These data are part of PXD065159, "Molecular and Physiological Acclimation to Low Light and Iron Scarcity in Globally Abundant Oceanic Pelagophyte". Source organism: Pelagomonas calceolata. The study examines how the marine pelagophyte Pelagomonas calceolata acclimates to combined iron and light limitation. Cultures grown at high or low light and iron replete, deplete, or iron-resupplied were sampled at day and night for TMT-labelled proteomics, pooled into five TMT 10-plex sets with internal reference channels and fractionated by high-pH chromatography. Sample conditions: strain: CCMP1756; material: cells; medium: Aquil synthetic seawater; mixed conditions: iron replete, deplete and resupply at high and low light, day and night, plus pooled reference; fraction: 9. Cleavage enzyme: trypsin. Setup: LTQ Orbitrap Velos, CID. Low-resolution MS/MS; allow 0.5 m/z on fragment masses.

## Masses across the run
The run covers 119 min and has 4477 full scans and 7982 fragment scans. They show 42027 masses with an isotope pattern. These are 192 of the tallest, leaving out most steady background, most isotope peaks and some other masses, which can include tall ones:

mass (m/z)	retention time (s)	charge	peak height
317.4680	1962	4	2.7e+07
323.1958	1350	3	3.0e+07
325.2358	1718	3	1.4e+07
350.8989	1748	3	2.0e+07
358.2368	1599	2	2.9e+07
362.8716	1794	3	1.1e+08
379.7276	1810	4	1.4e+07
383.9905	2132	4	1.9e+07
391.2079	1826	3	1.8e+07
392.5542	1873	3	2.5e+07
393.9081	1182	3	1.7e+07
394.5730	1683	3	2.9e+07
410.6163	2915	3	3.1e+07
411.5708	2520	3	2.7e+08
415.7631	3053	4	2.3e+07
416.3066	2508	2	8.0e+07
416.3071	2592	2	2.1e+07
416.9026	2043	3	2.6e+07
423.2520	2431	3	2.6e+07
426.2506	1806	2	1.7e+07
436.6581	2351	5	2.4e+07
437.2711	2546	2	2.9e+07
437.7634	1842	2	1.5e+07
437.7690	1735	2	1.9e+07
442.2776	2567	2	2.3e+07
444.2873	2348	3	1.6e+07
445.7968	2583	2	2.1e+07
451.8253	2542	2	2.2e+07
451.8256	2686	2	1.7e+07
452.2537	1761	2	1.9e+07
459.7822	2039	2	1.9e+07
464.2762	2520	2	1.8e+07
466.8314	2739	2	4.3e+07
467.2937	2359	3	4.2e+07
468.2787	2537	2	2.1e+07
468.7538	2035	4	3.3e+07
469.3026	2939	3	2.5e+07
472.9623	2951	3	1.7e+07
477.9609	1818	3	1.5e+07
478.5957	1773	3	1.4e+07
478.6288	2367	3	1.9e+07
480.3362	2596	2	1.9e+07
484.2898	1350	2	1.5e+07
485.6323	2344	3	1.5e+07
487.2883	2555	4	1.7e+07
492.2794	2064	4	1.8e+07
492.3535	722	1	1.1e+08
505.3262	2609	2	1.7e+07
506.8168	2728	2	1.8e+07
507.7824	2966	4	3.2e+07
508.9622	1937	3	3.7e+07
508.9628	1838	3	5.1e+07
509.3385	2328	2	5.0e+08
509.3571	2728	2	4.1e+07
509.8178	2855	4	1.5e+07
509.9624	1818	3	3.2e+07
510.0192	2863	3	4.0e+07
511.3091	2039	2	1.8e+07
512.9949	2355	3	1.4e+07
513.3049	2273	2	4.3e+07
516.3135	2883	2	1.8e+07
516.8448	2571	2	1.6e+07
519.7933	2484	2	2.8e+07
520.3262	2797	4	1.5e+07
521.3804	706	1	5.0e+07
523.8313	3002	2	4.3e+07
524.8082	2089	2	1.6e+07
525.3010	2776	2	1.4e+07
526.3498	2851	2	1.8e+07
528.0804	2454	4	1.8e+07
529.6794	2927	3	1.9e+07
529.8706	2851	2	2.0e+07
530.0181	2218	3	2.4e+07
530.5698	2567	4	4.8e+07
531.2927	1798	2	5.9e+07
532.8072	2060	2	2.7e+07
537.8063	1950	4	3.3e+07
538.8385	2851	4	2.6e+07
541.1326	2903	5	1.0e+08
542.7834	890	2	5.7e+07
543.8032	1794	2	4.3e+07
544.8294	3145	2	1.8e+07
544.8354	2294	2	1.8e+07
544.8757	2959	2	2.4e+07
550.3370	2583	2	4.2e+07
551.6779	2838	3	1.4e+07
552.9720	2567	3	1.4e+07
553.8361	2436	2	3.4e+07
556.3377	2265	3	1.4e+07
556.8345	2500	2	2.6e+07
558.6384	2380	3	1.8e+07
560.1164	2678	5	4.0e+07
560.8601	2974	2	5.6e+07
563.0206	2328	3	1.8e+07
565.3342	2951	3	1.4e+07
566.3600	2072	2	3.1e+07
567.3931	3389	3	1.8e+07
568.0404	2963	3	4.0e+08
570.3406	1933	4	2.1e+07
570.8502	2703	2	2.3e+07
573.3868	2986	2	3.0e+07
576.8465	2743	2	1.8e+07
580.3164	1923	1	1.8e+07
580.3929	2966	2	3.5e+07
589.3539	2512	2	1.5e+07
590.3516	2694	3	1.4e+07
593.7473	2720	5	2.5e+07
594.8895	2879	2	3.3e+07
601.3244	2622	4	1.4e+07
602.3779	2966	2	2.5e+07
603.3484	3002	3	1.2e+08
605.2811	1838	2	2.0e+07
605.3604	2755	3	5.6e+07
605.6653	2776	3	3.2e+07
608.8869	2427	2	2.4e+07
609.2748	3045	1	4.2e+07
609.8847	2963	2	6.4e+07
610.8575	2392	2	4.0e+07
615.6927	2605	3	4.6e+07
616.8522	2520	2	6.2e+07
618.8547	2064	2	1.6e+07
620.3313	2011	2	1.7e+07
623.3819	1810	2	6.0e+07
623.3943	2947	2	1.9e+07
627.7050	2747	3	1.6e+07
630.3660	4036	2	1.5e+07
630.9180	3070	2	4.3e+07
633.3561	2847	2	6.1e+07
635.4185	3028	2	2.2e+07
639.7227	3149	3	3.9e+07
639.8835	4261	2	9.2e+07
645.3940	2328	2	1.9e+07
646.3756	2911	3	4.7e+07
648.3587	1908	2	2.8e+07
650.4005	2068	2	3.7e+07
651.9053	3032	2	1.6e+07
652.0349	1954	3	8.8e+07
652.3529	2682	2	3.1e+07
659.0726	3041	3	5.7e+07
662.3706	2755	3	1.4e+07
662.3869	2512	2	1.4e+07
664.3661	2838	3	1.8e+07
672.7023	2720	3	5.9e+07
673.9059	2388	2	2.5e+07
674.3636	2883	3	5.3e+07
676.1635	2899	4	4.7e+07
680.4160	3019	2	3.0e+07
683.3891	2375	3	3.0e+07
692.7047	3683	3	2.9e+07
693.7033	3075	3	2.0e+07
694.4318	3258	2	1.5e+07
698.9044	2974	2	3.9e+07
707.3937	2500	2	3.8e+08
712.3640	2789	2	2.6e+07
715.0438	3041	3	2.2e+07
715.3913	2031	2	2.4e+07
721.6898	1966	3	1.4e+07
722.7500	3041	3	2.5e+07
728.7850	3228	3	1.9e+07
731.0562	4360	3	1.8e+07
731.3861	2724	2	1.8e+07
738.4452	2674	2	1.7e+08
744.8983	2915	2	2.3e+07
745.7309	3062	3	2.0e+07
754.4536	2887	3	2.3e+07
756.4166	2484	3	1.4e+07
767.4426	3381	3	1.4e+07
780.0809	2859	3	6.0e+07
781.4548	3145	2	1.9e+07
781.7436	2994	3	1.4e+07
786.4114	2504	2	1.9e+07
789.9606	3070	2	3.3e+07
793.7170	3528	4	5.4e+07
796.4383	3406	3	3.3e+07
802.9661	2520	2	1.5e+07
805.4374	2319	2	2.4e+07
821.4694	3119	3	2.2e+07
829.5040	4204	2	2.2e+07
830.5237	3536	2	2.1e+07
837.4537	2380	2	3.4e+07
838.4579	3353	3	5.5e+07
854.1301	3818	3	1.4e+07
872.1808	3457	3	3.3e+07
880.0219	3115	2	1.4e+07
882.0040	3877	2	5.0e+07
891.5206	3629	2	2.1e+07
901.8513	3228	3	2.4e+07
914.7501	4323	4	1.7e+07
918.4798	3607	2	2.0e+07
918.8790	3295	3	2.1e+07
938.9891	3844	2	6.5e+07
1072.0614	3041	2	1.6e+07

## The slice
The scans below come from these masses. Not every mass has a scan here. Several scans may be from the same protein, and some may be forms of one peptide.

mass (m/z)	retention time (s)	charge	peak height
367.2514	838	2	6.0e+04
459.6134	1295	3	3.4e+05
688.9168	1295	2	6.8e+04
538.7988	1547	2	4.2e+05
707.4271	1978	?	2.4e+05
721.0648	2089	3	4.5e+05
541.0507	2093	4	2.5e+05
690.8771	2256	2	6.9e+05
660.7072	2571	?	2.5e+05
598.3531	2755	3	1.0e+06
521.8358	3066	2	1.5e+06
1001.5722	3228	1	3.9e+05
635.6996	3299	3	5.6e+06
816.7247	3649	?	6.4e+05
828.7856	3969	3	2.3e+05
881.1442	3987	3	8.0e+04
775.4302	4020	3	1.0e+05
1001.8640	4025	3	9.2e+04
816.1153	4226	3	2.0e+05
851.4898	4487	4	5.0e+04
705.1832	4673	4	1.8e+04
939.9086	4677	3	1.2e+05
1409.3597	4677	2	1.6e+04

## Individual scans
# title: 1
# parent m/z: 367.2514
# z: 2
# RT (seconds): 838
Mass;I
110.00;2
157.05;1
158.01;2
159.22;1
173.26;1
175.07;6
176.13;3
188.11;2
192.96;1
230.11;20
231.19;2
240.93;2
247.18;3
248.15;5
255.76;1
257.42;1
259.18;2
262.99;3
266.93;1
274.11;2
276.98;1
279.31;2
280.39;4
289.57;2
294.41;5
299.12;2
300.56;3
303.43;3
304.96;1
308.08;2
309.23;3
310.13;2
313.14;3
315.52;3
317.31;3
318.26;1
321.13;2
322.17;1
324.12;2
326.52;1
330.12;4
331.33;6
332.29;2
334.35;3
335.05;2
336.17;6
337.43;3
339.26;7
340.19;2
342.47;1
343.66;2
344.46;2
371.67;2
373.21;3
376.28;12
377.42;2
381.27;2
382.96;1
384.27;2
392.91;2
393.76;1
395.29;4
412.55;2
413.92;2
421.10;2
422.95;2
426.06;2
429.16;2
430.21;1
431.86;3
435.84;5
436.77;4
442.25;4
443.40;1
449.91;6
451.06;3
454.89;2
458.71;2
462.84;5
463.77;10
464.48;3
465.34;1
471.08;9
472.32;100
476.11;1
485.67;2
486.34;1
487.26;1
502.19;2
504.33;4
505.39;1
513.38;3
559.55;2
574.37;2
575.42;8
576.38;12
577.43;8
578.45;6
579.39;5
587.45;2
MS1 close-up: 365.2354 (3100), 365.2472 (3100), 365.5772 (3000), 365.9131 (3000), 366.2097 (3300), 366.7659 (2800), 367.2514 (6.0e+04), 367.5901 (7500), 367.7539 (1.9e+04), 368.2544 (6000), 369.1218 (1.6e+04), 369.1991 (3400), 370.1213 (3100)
Likeliest peptide: unknown

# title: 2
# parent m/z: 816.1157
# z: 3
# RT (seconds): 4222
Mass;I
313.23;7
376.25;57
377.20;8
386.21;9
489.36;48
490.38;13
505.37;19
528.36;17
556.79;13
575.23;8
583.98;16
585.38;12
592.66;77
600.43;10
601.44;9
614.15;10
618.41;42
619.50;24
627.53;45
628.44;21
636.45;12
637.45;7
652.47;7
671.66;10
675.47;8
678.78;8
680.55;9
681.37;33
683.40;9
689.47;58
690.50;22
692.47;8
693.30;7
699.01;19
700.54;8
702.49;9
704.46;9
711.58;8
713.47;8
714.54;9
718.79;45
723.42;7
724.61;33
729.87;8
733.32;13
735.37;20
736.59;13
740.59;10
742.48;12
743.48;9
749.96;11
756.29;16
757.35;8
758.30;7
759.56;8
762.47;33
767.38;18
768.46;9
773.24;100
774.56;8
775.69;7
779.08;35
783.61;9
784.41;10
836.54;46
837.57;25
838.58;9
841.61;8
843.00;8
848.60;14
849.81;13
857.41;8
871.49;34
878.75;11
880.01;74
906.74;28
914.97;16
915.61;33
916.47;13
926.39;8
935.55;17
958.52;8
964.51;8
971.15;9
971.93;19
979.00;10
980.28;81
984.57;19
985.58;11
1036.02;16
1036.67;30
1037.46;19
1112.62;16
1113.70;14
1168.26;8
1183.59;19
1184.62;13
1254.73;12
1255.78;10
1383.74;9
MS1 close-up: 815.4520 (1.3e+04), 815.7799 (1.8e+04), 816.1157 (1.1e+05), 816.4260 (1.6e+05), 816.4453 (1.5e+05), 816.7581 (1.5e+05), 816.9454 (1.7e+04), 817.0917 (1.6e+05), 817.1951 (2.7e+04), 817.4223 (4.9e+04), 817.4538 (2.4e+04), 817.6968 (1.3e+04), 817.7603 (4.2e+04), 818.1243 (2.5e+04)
Likeliest peptide: (tmt)-NALVDNQQAAENLFAELK(tmt), 0.99
Fragment assignments:
376.25 y1
377.20 y1 13C
489.36 y2
490.38 y2 13C
528.36 b3
592.66 b9^2
600.43 y3-H2O
618.41 y3
627.53 b4 or b10^2
683.40 b11-H2O^2
689.47 y4
690.50 y4 13C
692.47 b11^2
742.48 b5
836.54 y5
837.57 y5 13C
914.97 b15^2
984.57 b7
985.58 b7 13C
1036.02 b17^2
1112.62 b8
1113.70 b8 13C
1183.59 b9
1184.62 b9 13C
1254.73 b10
1255.78 b10 13C
1383.74 b11

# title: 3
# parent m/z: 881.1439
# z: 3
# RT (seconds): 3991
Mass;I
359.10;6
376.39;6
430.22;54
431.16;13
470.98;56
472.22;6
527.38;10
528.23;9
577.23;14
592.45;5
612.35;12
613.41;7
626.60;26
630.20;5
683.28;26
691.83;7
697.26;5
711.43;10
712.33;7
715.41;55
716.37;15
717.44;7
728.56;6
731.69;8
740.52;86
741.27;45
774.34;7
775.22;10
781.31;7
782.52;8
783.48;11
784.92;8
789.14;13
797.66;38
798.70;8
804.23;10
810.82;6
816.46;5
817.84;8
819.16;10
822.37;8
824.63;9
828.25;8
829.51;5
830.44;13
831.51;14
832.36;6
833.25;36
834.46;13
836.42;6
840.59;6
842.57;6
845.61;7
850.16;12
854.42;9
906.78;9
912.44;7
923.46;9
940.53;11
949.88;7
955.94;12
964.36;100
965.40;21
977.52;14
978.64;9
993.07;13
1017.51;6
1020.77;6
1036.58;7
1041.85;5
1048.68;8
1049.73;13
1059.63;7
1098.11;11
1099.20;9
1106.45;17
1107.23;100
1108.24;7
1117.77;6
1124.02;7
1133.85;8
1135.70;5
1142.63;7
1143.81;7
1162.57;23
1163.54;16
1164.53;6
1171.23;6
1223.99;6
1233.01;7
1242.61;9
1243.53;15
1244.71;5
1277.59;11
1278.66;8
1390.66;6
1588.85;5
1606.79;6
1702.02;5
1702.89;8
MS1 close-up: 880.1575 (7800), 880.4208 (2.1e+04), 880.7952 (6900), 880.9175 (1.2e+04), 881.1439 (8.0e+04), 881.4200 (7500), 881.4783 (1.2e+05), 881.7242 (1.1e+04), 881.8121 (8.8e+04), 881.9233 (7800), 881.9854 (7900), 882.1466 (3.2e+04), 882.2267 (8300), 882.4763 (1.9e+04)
Likeliest peptide: (tmt)-ALSARPDLVVLDNAFDGLDAPSR, 0.99
Fragment assignments:
359.10 y3
430.22 y4
431.16 y4 13C
470.98 b7^2
527.38 b8^2 or y5-H2O
577.23 b9^2
626.60 b10^2
683.28 b11^2
711.43 b5-NH3
715.41 y7
716.37 y7 13C
728.56 b5
731.69 b12-H2O^2
740.52 b12^2
797.66 b13^2
830.44 y8
833.25 b14^2
842.57 y16-H2O^2
906.78 b15^2
923.46 b7-NH3
940.53 b7
964.36 b16^2
977.52 y9
978.64 y9 13C
1036.58 b8-NH3
1048.68 y10
1135.70 b9-NH3
1162.57 y11
1163.54 y11 13C
1171.23 y22^2
1277.59 y12
1278.66 y12 13C
1390.66 y13
1588.85 y15
1702.02 y16

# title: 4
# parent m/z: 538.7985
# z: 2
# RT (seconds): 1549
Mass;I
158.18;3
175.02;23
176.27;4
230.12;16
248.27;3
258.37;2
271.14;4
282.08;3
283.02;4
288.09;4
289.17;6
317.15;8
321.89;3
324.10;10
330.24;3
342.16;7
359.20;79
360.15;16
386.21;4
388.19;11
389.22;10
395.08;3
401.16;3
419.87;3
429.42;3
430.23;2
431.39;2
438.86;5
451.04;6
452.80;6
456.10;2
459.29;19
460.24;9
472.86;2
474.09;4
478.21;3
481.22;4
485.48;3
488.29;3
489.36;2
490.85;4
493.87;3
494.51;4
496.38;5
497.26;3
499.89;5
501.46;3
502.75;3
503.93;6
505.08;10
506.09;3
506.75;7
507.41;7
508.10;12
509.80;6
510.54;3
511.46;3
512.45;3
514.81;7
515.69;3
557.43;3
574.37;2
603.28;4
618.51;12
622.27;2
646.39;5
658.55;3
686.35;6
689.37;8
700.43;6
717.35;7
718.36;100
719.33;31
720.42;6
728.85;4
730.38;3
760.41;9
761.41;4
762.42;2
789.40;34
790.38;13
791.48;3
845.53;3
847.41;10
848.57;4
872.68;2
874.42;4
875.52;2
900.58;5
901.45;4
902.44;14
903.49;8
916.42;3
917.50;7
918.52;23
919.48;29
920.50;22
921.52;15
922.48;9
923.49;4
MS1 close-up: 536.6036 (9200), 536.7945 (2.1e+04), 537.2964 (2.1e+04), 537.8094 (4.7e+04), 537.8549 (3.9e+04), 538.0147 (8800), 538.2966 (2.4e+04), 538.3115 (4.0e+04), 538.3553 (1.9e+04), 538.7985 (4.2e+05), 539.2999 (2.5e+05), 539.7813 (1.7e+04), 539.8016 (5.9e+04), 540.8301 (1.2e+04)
Likeliest peptide: (tmt)-SAAGSDAIR, 0.99
Fragment assignments:
175.02 y1
271.14 y2-NH3
289.17 a1
317.15 b1
359.20 y3
388.19 b2
459.29 b3
603.28 b5
618.51 y6
689.37 y7
700.43 b6-H2O
718.36 b6
719.33 b6 13C
760.41 y8
789.40 b7
790.38 b7 13C
902.44 b8
903.49 b8 13C

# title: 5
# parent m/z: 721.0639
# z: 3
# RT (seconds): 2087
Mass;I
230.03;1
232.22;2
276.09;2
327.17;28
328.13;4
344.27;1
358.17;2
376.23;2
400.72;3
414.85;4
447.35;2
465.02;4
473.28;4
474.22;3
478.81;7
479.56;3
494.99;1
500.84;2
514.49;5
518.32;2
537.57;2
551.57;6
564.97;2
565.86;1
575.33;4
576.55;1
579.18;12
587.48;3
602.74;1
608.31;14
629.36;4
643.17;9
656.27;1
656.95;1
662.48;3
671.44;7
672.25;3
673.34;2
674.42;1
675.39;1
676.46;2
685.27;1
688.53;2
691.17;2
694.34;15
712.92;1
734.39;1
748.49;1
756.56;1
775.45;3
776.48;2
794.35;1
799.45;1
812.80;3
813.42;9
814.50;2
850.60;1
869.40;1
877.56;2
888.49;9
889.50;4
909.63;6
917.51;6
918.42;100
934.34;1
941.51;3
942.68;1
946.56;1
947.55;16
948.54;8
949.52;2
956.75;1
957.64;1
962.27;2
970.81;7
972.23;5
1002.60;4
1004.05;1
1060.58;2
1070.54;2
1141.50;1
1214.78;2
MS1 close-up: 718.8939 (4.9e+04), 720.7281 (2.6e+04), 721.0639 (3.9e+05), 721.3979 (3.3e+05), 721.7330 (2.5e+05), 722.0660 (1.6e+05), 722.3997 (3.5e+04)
Likeliest peptide: (tmt)-K(tmt)QLQAEQGM(ox)AELQGR, 0.90
Fragment assignments:
414.85 b3^2
473.28 y4
478.81 b4^2
514.49 b5^2
579.18 b6^2
587.48 b1
643.17 b7^2
662.48 b8-H2O^2
671.44 b8^2

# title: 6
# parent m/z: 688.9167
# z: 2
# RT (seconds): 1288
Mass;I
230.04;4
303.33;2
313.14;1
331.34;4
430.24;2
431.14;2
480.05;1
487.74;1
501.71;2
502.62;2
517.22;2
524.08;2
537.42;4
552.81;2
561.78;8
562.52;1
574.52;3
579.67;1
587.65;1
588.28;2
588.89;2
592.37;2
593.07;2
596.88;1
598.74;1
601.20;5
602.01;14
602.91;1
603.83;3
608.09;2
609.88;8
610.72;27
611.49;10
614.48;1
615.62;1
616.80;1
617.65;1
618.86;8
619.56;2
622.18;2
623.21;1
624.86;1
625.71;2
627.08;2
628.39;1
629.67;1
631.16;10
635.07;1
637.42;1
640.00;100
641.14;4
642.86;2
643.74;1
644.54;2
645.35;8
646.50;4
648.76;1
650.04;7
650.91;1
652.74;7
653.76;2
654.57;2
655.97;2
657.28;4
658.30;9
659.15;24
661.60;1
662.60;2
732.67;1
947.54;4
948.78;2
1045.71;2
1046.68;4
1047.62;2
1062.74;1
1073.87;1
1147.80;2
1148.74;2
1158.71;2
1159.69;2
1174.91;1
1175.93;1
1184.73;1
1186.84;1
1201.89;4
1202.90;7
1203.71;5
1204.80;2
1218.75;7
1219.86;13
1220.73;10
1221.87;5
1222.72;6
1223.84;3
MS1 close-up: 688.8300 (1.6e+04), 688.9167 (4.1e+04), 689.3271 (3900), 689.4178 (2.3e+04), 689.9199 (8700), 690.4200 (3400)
Likeliest peptide: (tmt)-TVSQK(tmt)AER, 0.90
Fragment assignments:
331.34 b1
430.24 b2
517.22 b3
602.01 b7^2
645.35 b4
646.50 b4 13C
947.54 y6
1046.68 y7
1047.62 y7 13C
1202.90 b7
1203.71 b7 13C

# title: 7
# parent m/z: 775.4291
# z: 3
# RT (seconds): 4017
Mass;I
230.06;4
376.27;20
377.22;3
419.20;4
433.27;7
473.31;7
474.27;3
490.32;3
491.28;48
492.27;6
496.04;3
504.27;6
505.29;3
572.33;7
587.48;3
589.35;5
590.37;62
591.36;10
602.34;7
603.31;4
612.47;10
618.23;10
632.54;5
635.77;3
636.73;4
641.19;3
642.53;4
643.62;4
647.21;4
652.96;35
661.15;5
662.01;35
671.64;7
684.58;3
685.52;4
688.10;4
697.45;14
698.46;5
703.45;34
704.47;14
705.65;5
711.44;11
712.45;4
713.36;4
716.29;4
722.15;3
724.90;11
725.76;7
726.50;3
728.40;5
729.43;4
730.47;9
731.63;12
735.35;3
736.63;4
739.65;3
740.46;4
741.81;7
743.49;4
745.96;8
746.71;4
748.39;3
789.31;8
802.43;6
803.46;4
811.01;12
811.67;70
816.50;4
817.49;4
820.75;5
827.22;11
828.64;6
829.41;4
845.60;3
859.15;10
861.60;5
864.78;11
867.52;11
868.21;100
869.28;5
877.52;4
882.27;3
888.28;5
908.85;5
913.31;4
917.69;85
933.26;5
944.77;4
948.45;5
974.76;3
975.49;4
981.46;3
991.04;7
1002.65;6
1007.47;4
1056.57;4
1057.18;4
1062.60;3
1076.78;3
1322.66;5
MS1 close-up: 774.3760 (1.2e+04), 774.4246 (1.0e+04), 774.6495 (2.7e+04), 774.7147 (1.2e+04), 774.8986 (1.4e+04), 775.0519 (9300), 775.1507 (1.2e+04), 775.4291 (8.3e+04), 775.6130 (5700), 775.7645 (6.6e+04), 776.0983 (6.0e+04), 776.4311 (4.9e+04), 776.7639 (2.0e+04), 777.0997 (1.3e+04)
Likeliest peptide: (ac)-ASFAGSSK(tmt)DTVADLLVDK(tmt), 0.99
Fragment assignments:
376.27 y1
377.22 y1 13C
419.20 b4
473.31 y2-H2O
491.28 y2
492.27 y2 13C
590.37 y3
591.36 y3 13C
612.47 b10^2
652.96 b11-H2O^2
662.01 b11^2
697.45 b12^2
703.45 y4
704.47 y4 13C
811.67 b14^2
816.50 y5
859.15 b15-H2O^2
868.21 b15^2
917.69 b16^2
1002.65 y7
1007.47 b8
1062.60 y16^2
1322.66 b11

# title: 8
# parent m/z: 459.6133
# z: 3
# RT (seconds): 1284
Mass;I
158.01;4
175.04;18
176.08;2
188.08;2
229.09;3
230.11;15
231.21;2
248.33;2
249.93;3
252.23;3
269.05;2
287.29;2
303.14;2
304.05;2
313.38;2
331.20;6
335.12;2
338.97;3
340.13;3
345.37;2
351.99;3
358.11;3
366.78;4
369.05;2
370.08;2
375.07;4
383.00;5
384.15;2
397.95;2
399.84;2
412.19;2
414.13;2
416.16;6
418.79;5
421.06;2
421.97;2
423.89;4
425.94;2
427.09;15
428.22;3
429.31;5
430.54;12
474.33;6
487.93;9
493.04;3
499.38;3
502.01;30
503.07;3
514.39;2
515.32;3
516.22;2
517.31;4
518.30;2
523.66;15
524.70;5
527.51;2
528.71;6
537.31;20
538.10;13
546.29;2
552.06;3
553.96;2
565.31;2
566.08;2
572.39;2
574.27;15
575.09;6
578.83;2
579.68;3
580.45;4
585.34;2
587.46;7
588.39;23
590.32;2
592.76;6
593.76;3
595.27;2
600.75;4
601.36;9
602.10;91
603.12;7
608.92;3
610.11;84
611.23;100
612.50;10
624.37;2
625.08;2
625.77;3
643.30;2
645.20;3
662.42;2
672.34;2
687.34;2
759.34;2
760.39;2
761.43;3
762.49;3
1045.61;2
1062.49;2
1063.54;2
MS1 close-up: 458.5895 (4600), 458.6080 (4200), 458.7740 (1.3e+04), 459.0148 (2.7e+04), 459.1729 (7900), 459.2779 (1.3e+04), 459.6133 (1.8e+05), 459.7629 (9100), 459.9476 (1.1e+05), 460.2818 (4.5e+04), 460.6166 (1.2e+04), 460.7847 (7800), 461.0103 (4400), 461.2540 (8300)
Same neutral mass as scan 6, at another charge and at about the same time. The peaks in common include that scan's b1, b3 and b7^2.
Likeliest peptide: (tmt)-TVSQK(tmt)AER, 0.99
Fragment assignments:
175.04 y1
331.20 b1
366.78 y4^2
375.07 y3
430.54 y5^2 or b2
474.33 y6^2
502.01 b5^2
517.31 b3
523.66 y7^2
537.31 b6^2
602.10 b7^2

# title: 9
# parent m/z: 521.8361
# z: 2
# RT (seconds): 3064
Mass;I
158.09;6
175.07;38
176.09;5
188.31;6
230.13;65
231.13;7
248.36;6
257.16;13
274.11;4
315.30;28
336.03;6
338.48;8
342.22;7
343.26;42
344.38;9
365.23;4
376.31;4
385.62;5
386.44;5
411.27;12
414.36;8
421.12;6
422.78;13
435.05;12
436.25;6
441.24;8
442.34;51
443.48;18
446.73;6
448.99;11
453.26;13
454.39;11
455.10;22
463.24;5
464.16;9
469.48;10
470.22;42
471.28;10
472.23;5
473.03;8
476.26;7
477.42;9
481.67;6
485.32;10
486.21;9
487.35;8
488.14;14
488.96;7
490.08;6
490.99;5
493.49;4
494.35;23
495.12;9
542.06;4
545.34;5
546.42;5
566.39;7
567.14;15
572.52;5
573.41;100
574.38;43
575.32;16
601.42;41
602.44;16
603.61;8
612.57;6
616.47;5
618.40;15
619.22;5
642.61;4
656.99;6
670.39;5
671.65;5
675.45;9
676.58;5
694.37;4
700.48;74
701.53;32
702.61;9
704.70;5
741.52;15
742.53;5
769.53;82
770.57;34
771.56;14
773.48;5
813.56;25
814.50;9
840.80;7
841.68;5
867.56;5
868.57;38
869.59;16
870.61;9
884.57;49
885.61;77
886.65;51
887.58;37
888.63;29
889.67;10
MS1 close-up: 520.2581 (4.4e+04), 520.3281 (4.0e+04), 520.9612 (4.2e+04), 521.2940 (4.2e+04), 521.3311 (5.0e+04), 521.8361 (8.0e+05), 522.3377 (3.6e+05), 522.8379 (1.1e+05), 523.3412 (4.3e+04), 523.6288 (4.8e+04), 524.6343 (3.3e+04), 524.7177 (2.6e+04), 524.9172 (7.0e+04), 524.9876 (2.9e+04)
Likeliest peptide: (tmt)-LVMPVVR, 0.99
Fragment assignments:
158.09 y1-NH3
175.07 y1
257.16 y2-NH3
274.11 y2
315.30 a1
343.26 b1
414.36 a2
442.34 b2
443.48 b2 13C
453.26 y4-NH3
470.22 y4
471.28 y4 13C
545.34 a3
573.41 b3
574.38 b3 13C
601.42 y5
602.44 y5 13C
670.39 b4
700.48 y6
701.53 y6 13C
741.52 a5
769.53 b5
770.57 b5 13C
868.57 b6
869.59 b6 13C

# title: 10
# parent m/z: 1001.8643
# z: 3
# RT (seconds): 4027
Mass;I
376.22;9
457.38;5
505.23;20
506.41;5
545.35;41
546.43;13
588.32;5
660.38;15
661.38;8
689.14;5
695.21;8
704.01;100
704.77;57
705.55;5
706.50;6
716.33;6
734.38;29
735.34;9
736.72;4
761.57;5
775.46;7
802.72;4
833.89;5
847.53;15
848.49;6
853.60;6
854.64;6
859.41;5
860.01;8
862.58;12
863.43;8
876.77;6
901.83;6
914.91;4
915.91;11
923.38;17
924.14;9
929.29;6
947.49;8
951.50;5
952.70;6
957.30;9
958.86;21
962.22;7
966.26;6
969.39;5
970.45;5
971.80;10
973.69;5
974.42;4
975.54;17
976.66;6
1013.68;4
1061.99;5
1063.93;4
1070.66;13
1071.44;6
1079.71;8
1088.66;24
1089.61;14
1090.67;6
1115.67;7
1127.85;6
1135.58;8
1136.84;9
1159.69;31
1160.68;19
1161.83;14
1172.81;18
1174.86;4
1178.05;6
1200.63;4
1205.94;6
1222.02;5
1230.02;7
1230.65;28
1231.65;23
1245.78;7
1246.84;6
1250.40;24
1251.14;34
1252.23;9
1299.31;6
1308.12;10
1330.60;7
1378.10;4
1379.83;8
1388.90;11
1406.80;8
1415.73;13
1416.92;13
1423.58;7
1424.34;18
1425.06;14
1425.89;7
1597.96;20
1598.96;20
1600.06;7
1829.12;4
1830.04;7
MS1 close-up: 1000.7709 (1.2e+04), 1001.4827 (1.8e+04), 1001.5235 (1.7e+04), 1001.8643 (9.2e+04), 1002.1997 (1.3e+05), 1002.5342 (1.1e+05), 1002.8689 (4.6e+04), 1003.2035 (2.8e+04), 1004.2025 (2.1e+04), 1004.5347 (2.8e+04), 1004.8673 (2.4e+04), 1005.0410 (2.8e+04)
Likeliest peptide: (tmt)-C(cam)DTQIQLAPLLDGATFVRDDTVVAR, 0.99
Fragment assignments:
505.23 b2
506.41 b2 13C
545.35 y5
546.43 y5 13C
588.32 b3-H2O
660.38 y6
661.38 y6 13C
704.01 y13^2
716.33 b4-H2O
734.38 b4
735.34 b4 13C
761.57 y14^2
775.46 y7
847.53 b5
848.49 b5 13C
854.64 b14-H2O^2
923.38 y17^2
947.49 a6
958.86 y18^2
975.54 b6
976.66 b6 13C
1013.68 y9-NH3
1088.66 b7
1089.61 b7 13C
1159.69 b8
1172.81 b19^2
1250.40 y23^2
1308.12 y24^2
1379.83 b23^2
1406.80 y13
1415.73 b24^2
1597.96 b12
1598.96 b12 13C

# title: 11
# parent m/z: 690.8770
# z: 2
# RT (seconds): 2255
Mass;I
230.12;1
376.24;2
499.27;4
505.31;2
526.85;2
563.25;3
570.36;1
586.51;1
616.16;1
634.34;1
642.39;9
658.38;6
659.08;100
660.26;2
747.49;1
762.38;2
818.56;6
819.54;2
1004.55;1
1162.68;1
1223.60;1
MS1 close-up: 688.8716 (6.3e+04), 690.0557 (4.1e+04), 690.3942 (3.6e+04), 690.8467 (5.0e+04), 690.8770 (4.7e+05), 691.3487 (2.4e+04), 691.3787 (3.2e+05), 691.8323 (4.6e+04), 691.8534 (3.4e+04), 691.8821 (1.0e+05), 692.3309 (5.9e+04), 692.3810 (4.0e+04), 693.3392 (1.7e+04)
Likeliest peptide: (tmt)-M(ox)ADALEEK(tmt), 0.90
Fragment assignments:
376.24 y1
505.31 y2
563.25 b3
818.56 y5
819.54 y5 13C

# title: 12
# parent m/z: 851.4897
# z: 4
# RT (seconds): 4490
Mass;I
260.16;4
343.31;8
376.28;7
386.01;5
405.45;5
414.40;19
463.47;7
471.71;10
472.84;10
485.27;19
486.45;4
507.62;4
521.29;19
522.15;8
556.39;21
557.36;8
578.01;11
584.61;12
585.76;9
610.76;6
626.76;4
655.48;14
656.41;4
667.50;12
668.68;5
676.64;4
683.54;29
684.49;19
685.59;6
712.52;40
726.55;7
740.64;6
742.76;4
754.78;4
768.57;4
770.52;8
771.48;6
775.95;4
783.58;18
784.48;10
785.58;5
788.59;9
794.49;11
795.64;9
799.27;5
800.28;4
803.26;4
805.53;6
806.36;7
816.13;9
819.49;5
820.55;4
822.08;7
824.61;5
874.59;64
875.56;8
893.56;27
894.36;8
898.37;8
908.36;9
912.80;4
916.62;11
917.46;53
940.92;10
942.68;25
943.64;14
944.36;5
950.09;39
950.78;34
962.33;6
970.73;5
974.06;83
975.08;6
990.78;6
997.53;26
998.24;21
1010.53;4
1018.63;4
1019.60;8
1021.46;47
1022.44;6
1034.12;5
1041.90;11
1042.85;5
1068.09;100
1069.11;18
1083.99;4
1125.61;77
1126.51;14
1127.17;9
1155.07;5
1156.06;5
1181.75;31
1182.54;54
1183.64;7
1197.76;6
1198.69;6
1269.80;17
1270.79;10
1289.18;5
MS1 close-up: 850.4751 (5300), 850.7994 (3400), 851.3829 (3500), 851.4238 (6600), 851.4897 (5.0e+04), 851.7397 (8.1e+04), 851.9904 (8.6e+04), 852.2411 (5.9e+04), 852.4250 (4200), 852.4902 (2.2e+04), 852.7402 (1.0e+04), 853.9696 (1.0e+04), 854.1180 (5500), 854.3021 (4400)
Likeliest peptide: (tmt)-ALGLVSGDVLDPGDAVDVLK(tmt)NLGAVAAAPAR, 0.99
Fragment assignments:
343.31 y3
414.40 b2 or y4
485.27 y5
486.45 y5 13C
556.39 y6
557.36 y6 13C
584.61 b4
655.48 y7
656.41 y7 13C
683.54 b5
712.52 y20^3 or b13^2
726.55 y8
770.52 b6
783.58 y9
784.48 y9 13C
788.59 y22^3
805.53 b15^2
940.92 y27^3
942.68 b8
943.64 b8 13C
990.78 y18^2
997.53 y29^3
1068.09 y20^2
1125.61 y21^2
1181.75 y22^2
1269.80 b11
1270.79 b11 13C

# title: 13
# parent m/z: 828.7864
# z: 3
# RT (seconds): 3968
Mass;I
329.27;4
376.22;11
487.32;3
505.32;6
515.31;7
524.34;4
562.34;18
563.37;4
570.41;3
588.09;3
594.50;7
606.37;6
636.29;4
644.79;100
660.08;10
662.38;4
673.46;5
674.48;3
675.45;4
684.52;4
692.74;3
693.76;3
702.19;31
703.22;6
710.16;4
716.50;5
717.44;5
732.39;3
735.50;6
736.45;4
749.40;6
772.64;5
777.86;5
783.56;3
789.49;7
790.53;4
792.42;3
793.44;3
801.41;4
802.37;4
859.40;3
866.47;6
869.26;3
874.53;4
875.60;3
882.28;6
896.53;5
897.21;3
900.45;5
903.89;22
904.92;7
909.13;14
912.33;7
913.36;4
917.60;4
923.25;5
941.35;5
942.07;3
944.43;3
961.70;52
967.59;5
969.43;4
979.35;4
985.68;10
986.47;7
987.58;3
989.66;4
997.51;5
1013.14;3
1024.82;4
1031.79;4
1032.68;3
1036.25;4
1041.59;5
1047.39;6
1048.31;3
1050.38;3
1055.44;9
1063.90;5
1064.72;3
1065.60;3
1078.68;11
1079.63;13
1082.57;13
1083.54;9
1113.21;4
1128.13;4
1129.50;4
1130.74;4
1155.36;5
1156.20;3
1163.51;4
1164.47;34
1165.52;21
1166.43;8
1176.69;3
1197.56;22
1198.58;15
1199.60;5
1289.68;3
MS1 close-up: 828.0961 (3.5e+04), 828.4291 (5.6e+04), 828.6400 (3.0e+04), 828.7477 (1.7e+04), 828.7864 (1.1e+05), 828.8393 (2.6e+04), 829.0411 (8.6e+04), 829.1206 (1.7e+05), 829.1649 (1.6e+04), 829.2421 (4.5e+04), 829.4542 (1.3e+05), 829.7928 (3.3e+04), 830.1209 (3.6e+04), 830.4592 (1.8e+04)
Likeliest peptide: (tmt)-VGEFSAFDDIGLLRETEK(tmt), 0.99
Fragment assignments:
329.27 b1
376.22 y1
505.32 y2
515.31 b3
606.37 y3
644.79 y9^2
662.38 b4
702.19 y10^2
735.50 y4
736.45 y4 13C
749.40 b5
967.59 b7
985.68 y15^2
1055.44 b17^2
1078.68 y17^2
1082.57 b8
1083.54 b8 13C
1197.56 b9
1198.58 b9 13C

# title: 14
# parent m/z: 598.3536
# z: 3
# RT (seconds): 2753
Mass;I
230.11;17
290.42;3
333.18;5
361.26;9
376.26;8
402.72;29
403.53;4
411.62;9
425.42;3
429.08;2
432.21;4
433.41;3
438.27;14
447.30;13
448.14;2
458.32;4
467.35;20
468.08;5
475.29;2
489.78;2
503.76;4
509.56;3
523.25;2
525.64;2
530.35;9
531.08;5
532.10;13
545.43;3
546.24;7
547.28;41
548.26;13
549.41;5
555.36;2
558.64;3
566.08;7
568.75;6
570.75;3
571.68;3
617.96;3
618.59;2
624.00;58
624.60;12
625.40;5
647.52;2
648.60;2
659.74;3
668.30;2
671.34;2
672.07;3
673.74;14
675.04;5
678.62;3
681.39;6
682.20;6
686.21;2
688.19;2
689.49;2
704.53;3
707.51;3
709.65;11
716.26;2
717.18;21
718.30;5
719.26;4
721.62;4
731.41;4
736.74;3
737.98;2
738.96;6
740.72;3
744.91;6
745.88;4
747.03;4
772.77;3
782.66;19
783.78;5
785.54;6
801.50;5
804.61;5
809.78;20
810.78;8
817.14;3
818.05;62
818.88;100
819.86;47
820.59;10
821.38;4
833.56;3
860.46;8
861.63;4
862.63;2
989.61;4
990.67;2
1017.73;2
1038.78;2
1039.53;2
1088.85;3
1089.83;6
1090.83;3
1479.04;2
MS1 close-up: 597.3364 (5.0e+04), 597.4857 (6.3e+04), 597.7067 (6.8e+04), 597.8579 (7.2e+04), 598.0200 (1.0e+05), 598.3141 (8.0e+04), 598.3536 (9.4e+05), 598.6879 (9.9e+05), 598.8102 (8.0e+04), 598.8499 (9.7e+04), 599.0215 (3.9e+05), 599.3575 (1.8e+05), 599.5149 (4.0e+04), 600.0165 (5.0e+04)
Likeliest peptide: (tmt)-MADALEEK(tmt)AK(tmt), 0.99
Fragment assignments:
333.18 a1
361.26 b1
376.26 y1
402.72 y3^2
432.21 b2
447.30 y2
448.14 y2 13C
467.35 y4^2
532.10 y5^2
547.28 b3
548.26 b3 13C
624.00 y7^2
673.74 b8^2
681.39 y8^2
709.65 b9^2
717.18 y9^2
731.41 b5
804.61 y3
860.46 b6
861.63 b6 13C
989.61 b7
990.67 b7 13C

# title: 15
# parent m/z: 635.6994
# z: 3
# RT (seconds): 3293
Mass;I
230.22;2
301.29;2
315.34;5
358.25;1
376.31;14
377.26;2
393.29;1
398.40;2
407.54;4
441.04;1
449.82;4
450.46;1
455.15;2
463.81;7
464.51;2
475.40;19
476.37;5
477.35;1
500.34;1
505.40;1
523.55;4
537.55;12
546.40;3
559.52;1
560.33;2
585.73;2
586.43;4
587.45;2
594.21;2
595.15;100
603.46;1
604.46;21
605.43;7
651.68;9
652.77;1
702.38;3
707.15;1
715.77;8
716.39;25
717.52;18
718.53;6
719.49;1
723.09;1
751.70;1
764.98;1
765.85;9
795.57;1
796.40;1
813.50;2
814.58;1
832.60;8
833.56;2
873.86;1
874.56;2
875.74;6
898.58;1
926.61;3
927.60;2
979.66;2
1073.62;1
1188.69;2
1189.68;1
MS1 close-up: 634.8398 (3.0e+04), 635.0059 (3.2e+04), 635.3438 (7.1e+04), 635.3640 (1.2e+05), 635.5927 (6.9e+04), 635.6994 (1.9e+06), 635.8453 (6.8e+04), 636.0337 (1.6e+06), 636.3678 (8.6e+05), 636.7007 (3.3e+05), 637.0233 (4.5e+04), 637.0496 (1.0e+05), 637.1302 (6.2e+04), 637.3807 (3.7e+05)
Likeliest peptide: (tmt)-RGGEPSLFDIEVK(tmt), 0.99
Fragment assignments:
315.34 b4^2
376.31 y1
377.26 y1 13C
407.54 b6^2
463.81 b7^2
475.40 y2
476.37 y2 13C
537.55 b8^2
595.15 b9^2
604.46 y3
605.43 y3 13C
651.68 b10^2
717.52 y4
718.53 y4 13C
765.85 b12^2
813.50 b6
832.60 y5
833.56 y5 13C
926.61 b7
927.60 b7 13C
979.66 y6
1188.69 b9
1189.68 b9 13C

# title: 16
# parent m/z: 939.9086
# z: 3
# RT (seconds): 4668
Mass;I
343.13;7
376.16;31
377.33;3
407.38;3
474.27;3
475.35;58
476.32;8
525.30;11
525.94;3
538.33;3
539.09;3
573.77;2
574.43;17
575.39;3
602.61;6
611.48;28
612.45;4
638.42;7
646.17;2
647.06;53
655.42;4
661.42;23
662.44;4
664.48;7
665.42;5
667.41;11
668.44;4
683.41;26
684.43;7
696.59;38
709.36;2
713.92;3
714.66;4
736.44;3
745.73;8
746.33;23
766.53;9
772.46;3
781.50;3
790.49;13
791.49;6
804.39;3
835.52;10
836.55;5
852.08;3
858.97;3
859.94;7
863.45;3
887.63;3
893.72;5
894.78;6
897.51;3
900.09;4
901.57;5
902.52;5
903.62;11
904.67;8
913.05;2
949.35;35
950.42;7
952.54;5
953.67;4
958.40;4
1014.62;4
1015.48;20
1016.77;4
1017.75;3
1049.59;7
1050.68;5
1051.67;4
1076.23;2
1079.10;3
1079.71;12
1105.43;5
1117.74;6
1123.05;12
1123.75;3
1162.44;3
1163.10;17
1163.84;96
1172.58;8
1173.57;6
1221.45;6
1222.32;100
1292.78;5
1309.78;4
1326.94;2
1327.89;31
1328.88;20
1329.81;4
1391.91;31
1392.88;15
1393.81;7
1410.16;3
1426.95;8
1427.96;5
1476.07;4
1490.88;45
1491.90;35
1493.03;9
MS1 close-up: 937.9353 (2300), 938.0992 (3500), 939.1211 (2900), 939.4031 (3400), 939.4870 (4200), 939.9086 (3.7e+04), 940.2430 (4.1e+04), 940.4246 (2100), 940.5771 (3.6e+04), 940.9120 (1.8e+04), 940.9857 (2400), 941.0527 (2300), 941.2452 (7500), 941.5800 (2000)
Likeliest peptide: (tmt)-LPATAPLGVDGAVVPLTILESVVK(tmt), 0.99
Fragment assignments:
376.16 y1
377.33 y1 13C
475.35 y2
476.32 y2 13C
525.30 b9^2
574.43 y3
575.39 y3 13C
611.48 b11^2
647.06 b12^2
661.42 y4
662.44 y4 13C
683.41 b5
684.43 b5 13C
696.59 b13^2
746.33 b14^2
772.46 y5-H2O
790.49 y5
791.49 y5 13C
893.72 b7
901.57 b17^2
903.62 y6
904.67 y6 13C
949.35 b18-H2O^2
1014.62 b19^2
1016.77 y7
1017.75 y7 13C
1049.59 b9
1050.68 b9 13C
1079.10 b20^2
1117.74 y8
1123.05 b21^2
1163.10 b22-H2O^2
1172.58 b22^2
1292.78 b12
1327.89 y10
1328.88 y10 13C
1391.91 b13
1392.88 b13 13C
1426.95 y11
1427.96 y11 13C
1490.88 b14
1491.90 b14 13C

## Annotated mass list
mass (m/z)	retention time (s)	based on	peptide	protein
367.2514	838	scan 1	unlabelled	-
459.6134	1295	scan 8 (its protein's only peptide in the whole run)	(tmt)-TVSQK(tmt)AER	Uncharacterized protein (A0A7S4A0H7) (rests on one peptide)
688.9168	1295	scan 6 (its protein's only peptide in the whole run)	(tmt)-TVSQK(tmt)AER	Uncharacterized protein (A0A7S4A0H7) (rests on one peptide)
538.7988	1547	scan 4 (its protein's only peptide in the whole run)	(tmt)-SAAGSDAIR	Bromo domain-containing protein (A0A7S3ZY64) (rests on one peptide)
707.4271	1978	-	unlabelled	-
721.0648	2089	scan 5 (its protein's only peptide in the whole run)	(tmt)-K(tmt)QLQAEQGM(ox)AELQGR	Dynein light chain (A0A8J2S909) (rests on one peptide)
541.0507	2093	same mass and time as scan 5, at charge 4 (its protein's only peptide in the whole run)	(tmt)-K(tmt)QLQAEQGM(ox)AELQGR	Dynein light chain (A0A8J2S909) (rests on one peptide)
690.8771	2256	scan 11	(tmt)-M(ox)ADALEEK(tmt)	Uncharacterized protein (A0A7S4EBS7)
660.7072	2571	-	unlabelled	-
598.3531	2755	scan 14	(tmt)-MADALEEK(tmt)AK(tmt)	Uncharacterized protein (A0A7S4EBS7)
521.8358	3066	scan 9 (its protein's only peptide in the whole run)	(tmt)-LVMPVVR	Prohibitin (A0A7S4E3P4) (rests on one peptide)
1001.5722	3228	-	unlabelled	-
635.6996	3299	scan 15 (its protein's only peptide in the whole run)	(tmt)-RGGEPSLFDIEVK(tmt)	Uncharacterized protein (A0A8J2SV40) (rests on one peptide)
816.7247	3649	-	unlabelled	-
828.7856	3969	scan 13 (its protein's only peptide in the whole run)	(tmt)-VGEFSAFDDIGLLRETEK(tmt)	Structural maintenance of chromosomes protein 5 (A0A8J2SM90) (rests on one peptide)
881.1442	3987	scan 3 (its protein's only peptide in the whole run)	(tmt)-ALSARPDLVVLDNAFDGLDAPSR	ABC transporter domain-containing protein (A0A7S4A7M1) (rests on one peptide)
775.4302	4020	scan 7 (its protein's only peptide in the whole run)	(ac)-ASFAGSSK(tmt)DTVADLLVDK(tmt)	Uncharacterized protein (A0A7S4E3I4) (rests on one peptide)
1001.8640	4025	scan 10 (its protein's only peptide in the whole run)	(tmt)-C(cam)DTQIQLAPLLDGATFVRDDTVVAR	Uncharacterized protein (A0A8J2WQI8) (rests on one peptide)
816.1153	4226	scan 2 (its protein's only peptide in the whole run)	(tmt)-NALVDNQQAAENLFAELK(tmt)	Ion transport domain-containing protein (A0A8J2WWZ7) (rests on one peptide)
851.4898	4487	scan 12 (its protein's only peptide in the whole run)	(tmt)-ALGLVSGDVLDPGDAVDVLK(tmt)NLGAVAAAPAR	Enoyl reductase (ER) domain-containing protein (A0A8J2SKV6) (rests on one peptide)
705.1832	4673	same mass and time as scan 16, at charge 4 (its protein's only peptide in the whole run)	(tmt)-LPATAPLGVDGAVVPLTILESVVK(tmt)	Uncharacterized protein (A0A7S3ZR67) (rests on one peptide)
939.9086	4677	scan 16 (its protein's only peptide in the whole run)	(tmt)-LPATAPLGVDGAVVPLTILESVVK(tmt)	Uncharacterized protein (A0A7S3ZR67) (rests on one peptide)
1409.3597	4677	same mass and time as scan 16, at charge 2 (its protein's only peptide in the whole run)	(tmt)-LPATAPLGVDGAVVPLTILESVVK(tmt)	Uncharacterized protein (A0A7S3ZR67) (rests on one peptide)

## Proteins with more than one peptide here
- Scans 11 and 14: 2 peptides of Uncharacterized protein (PCAL00307_LOCUS18100, A0A7S4EBS7). These scans cover residues 258-267 of its 285 residues.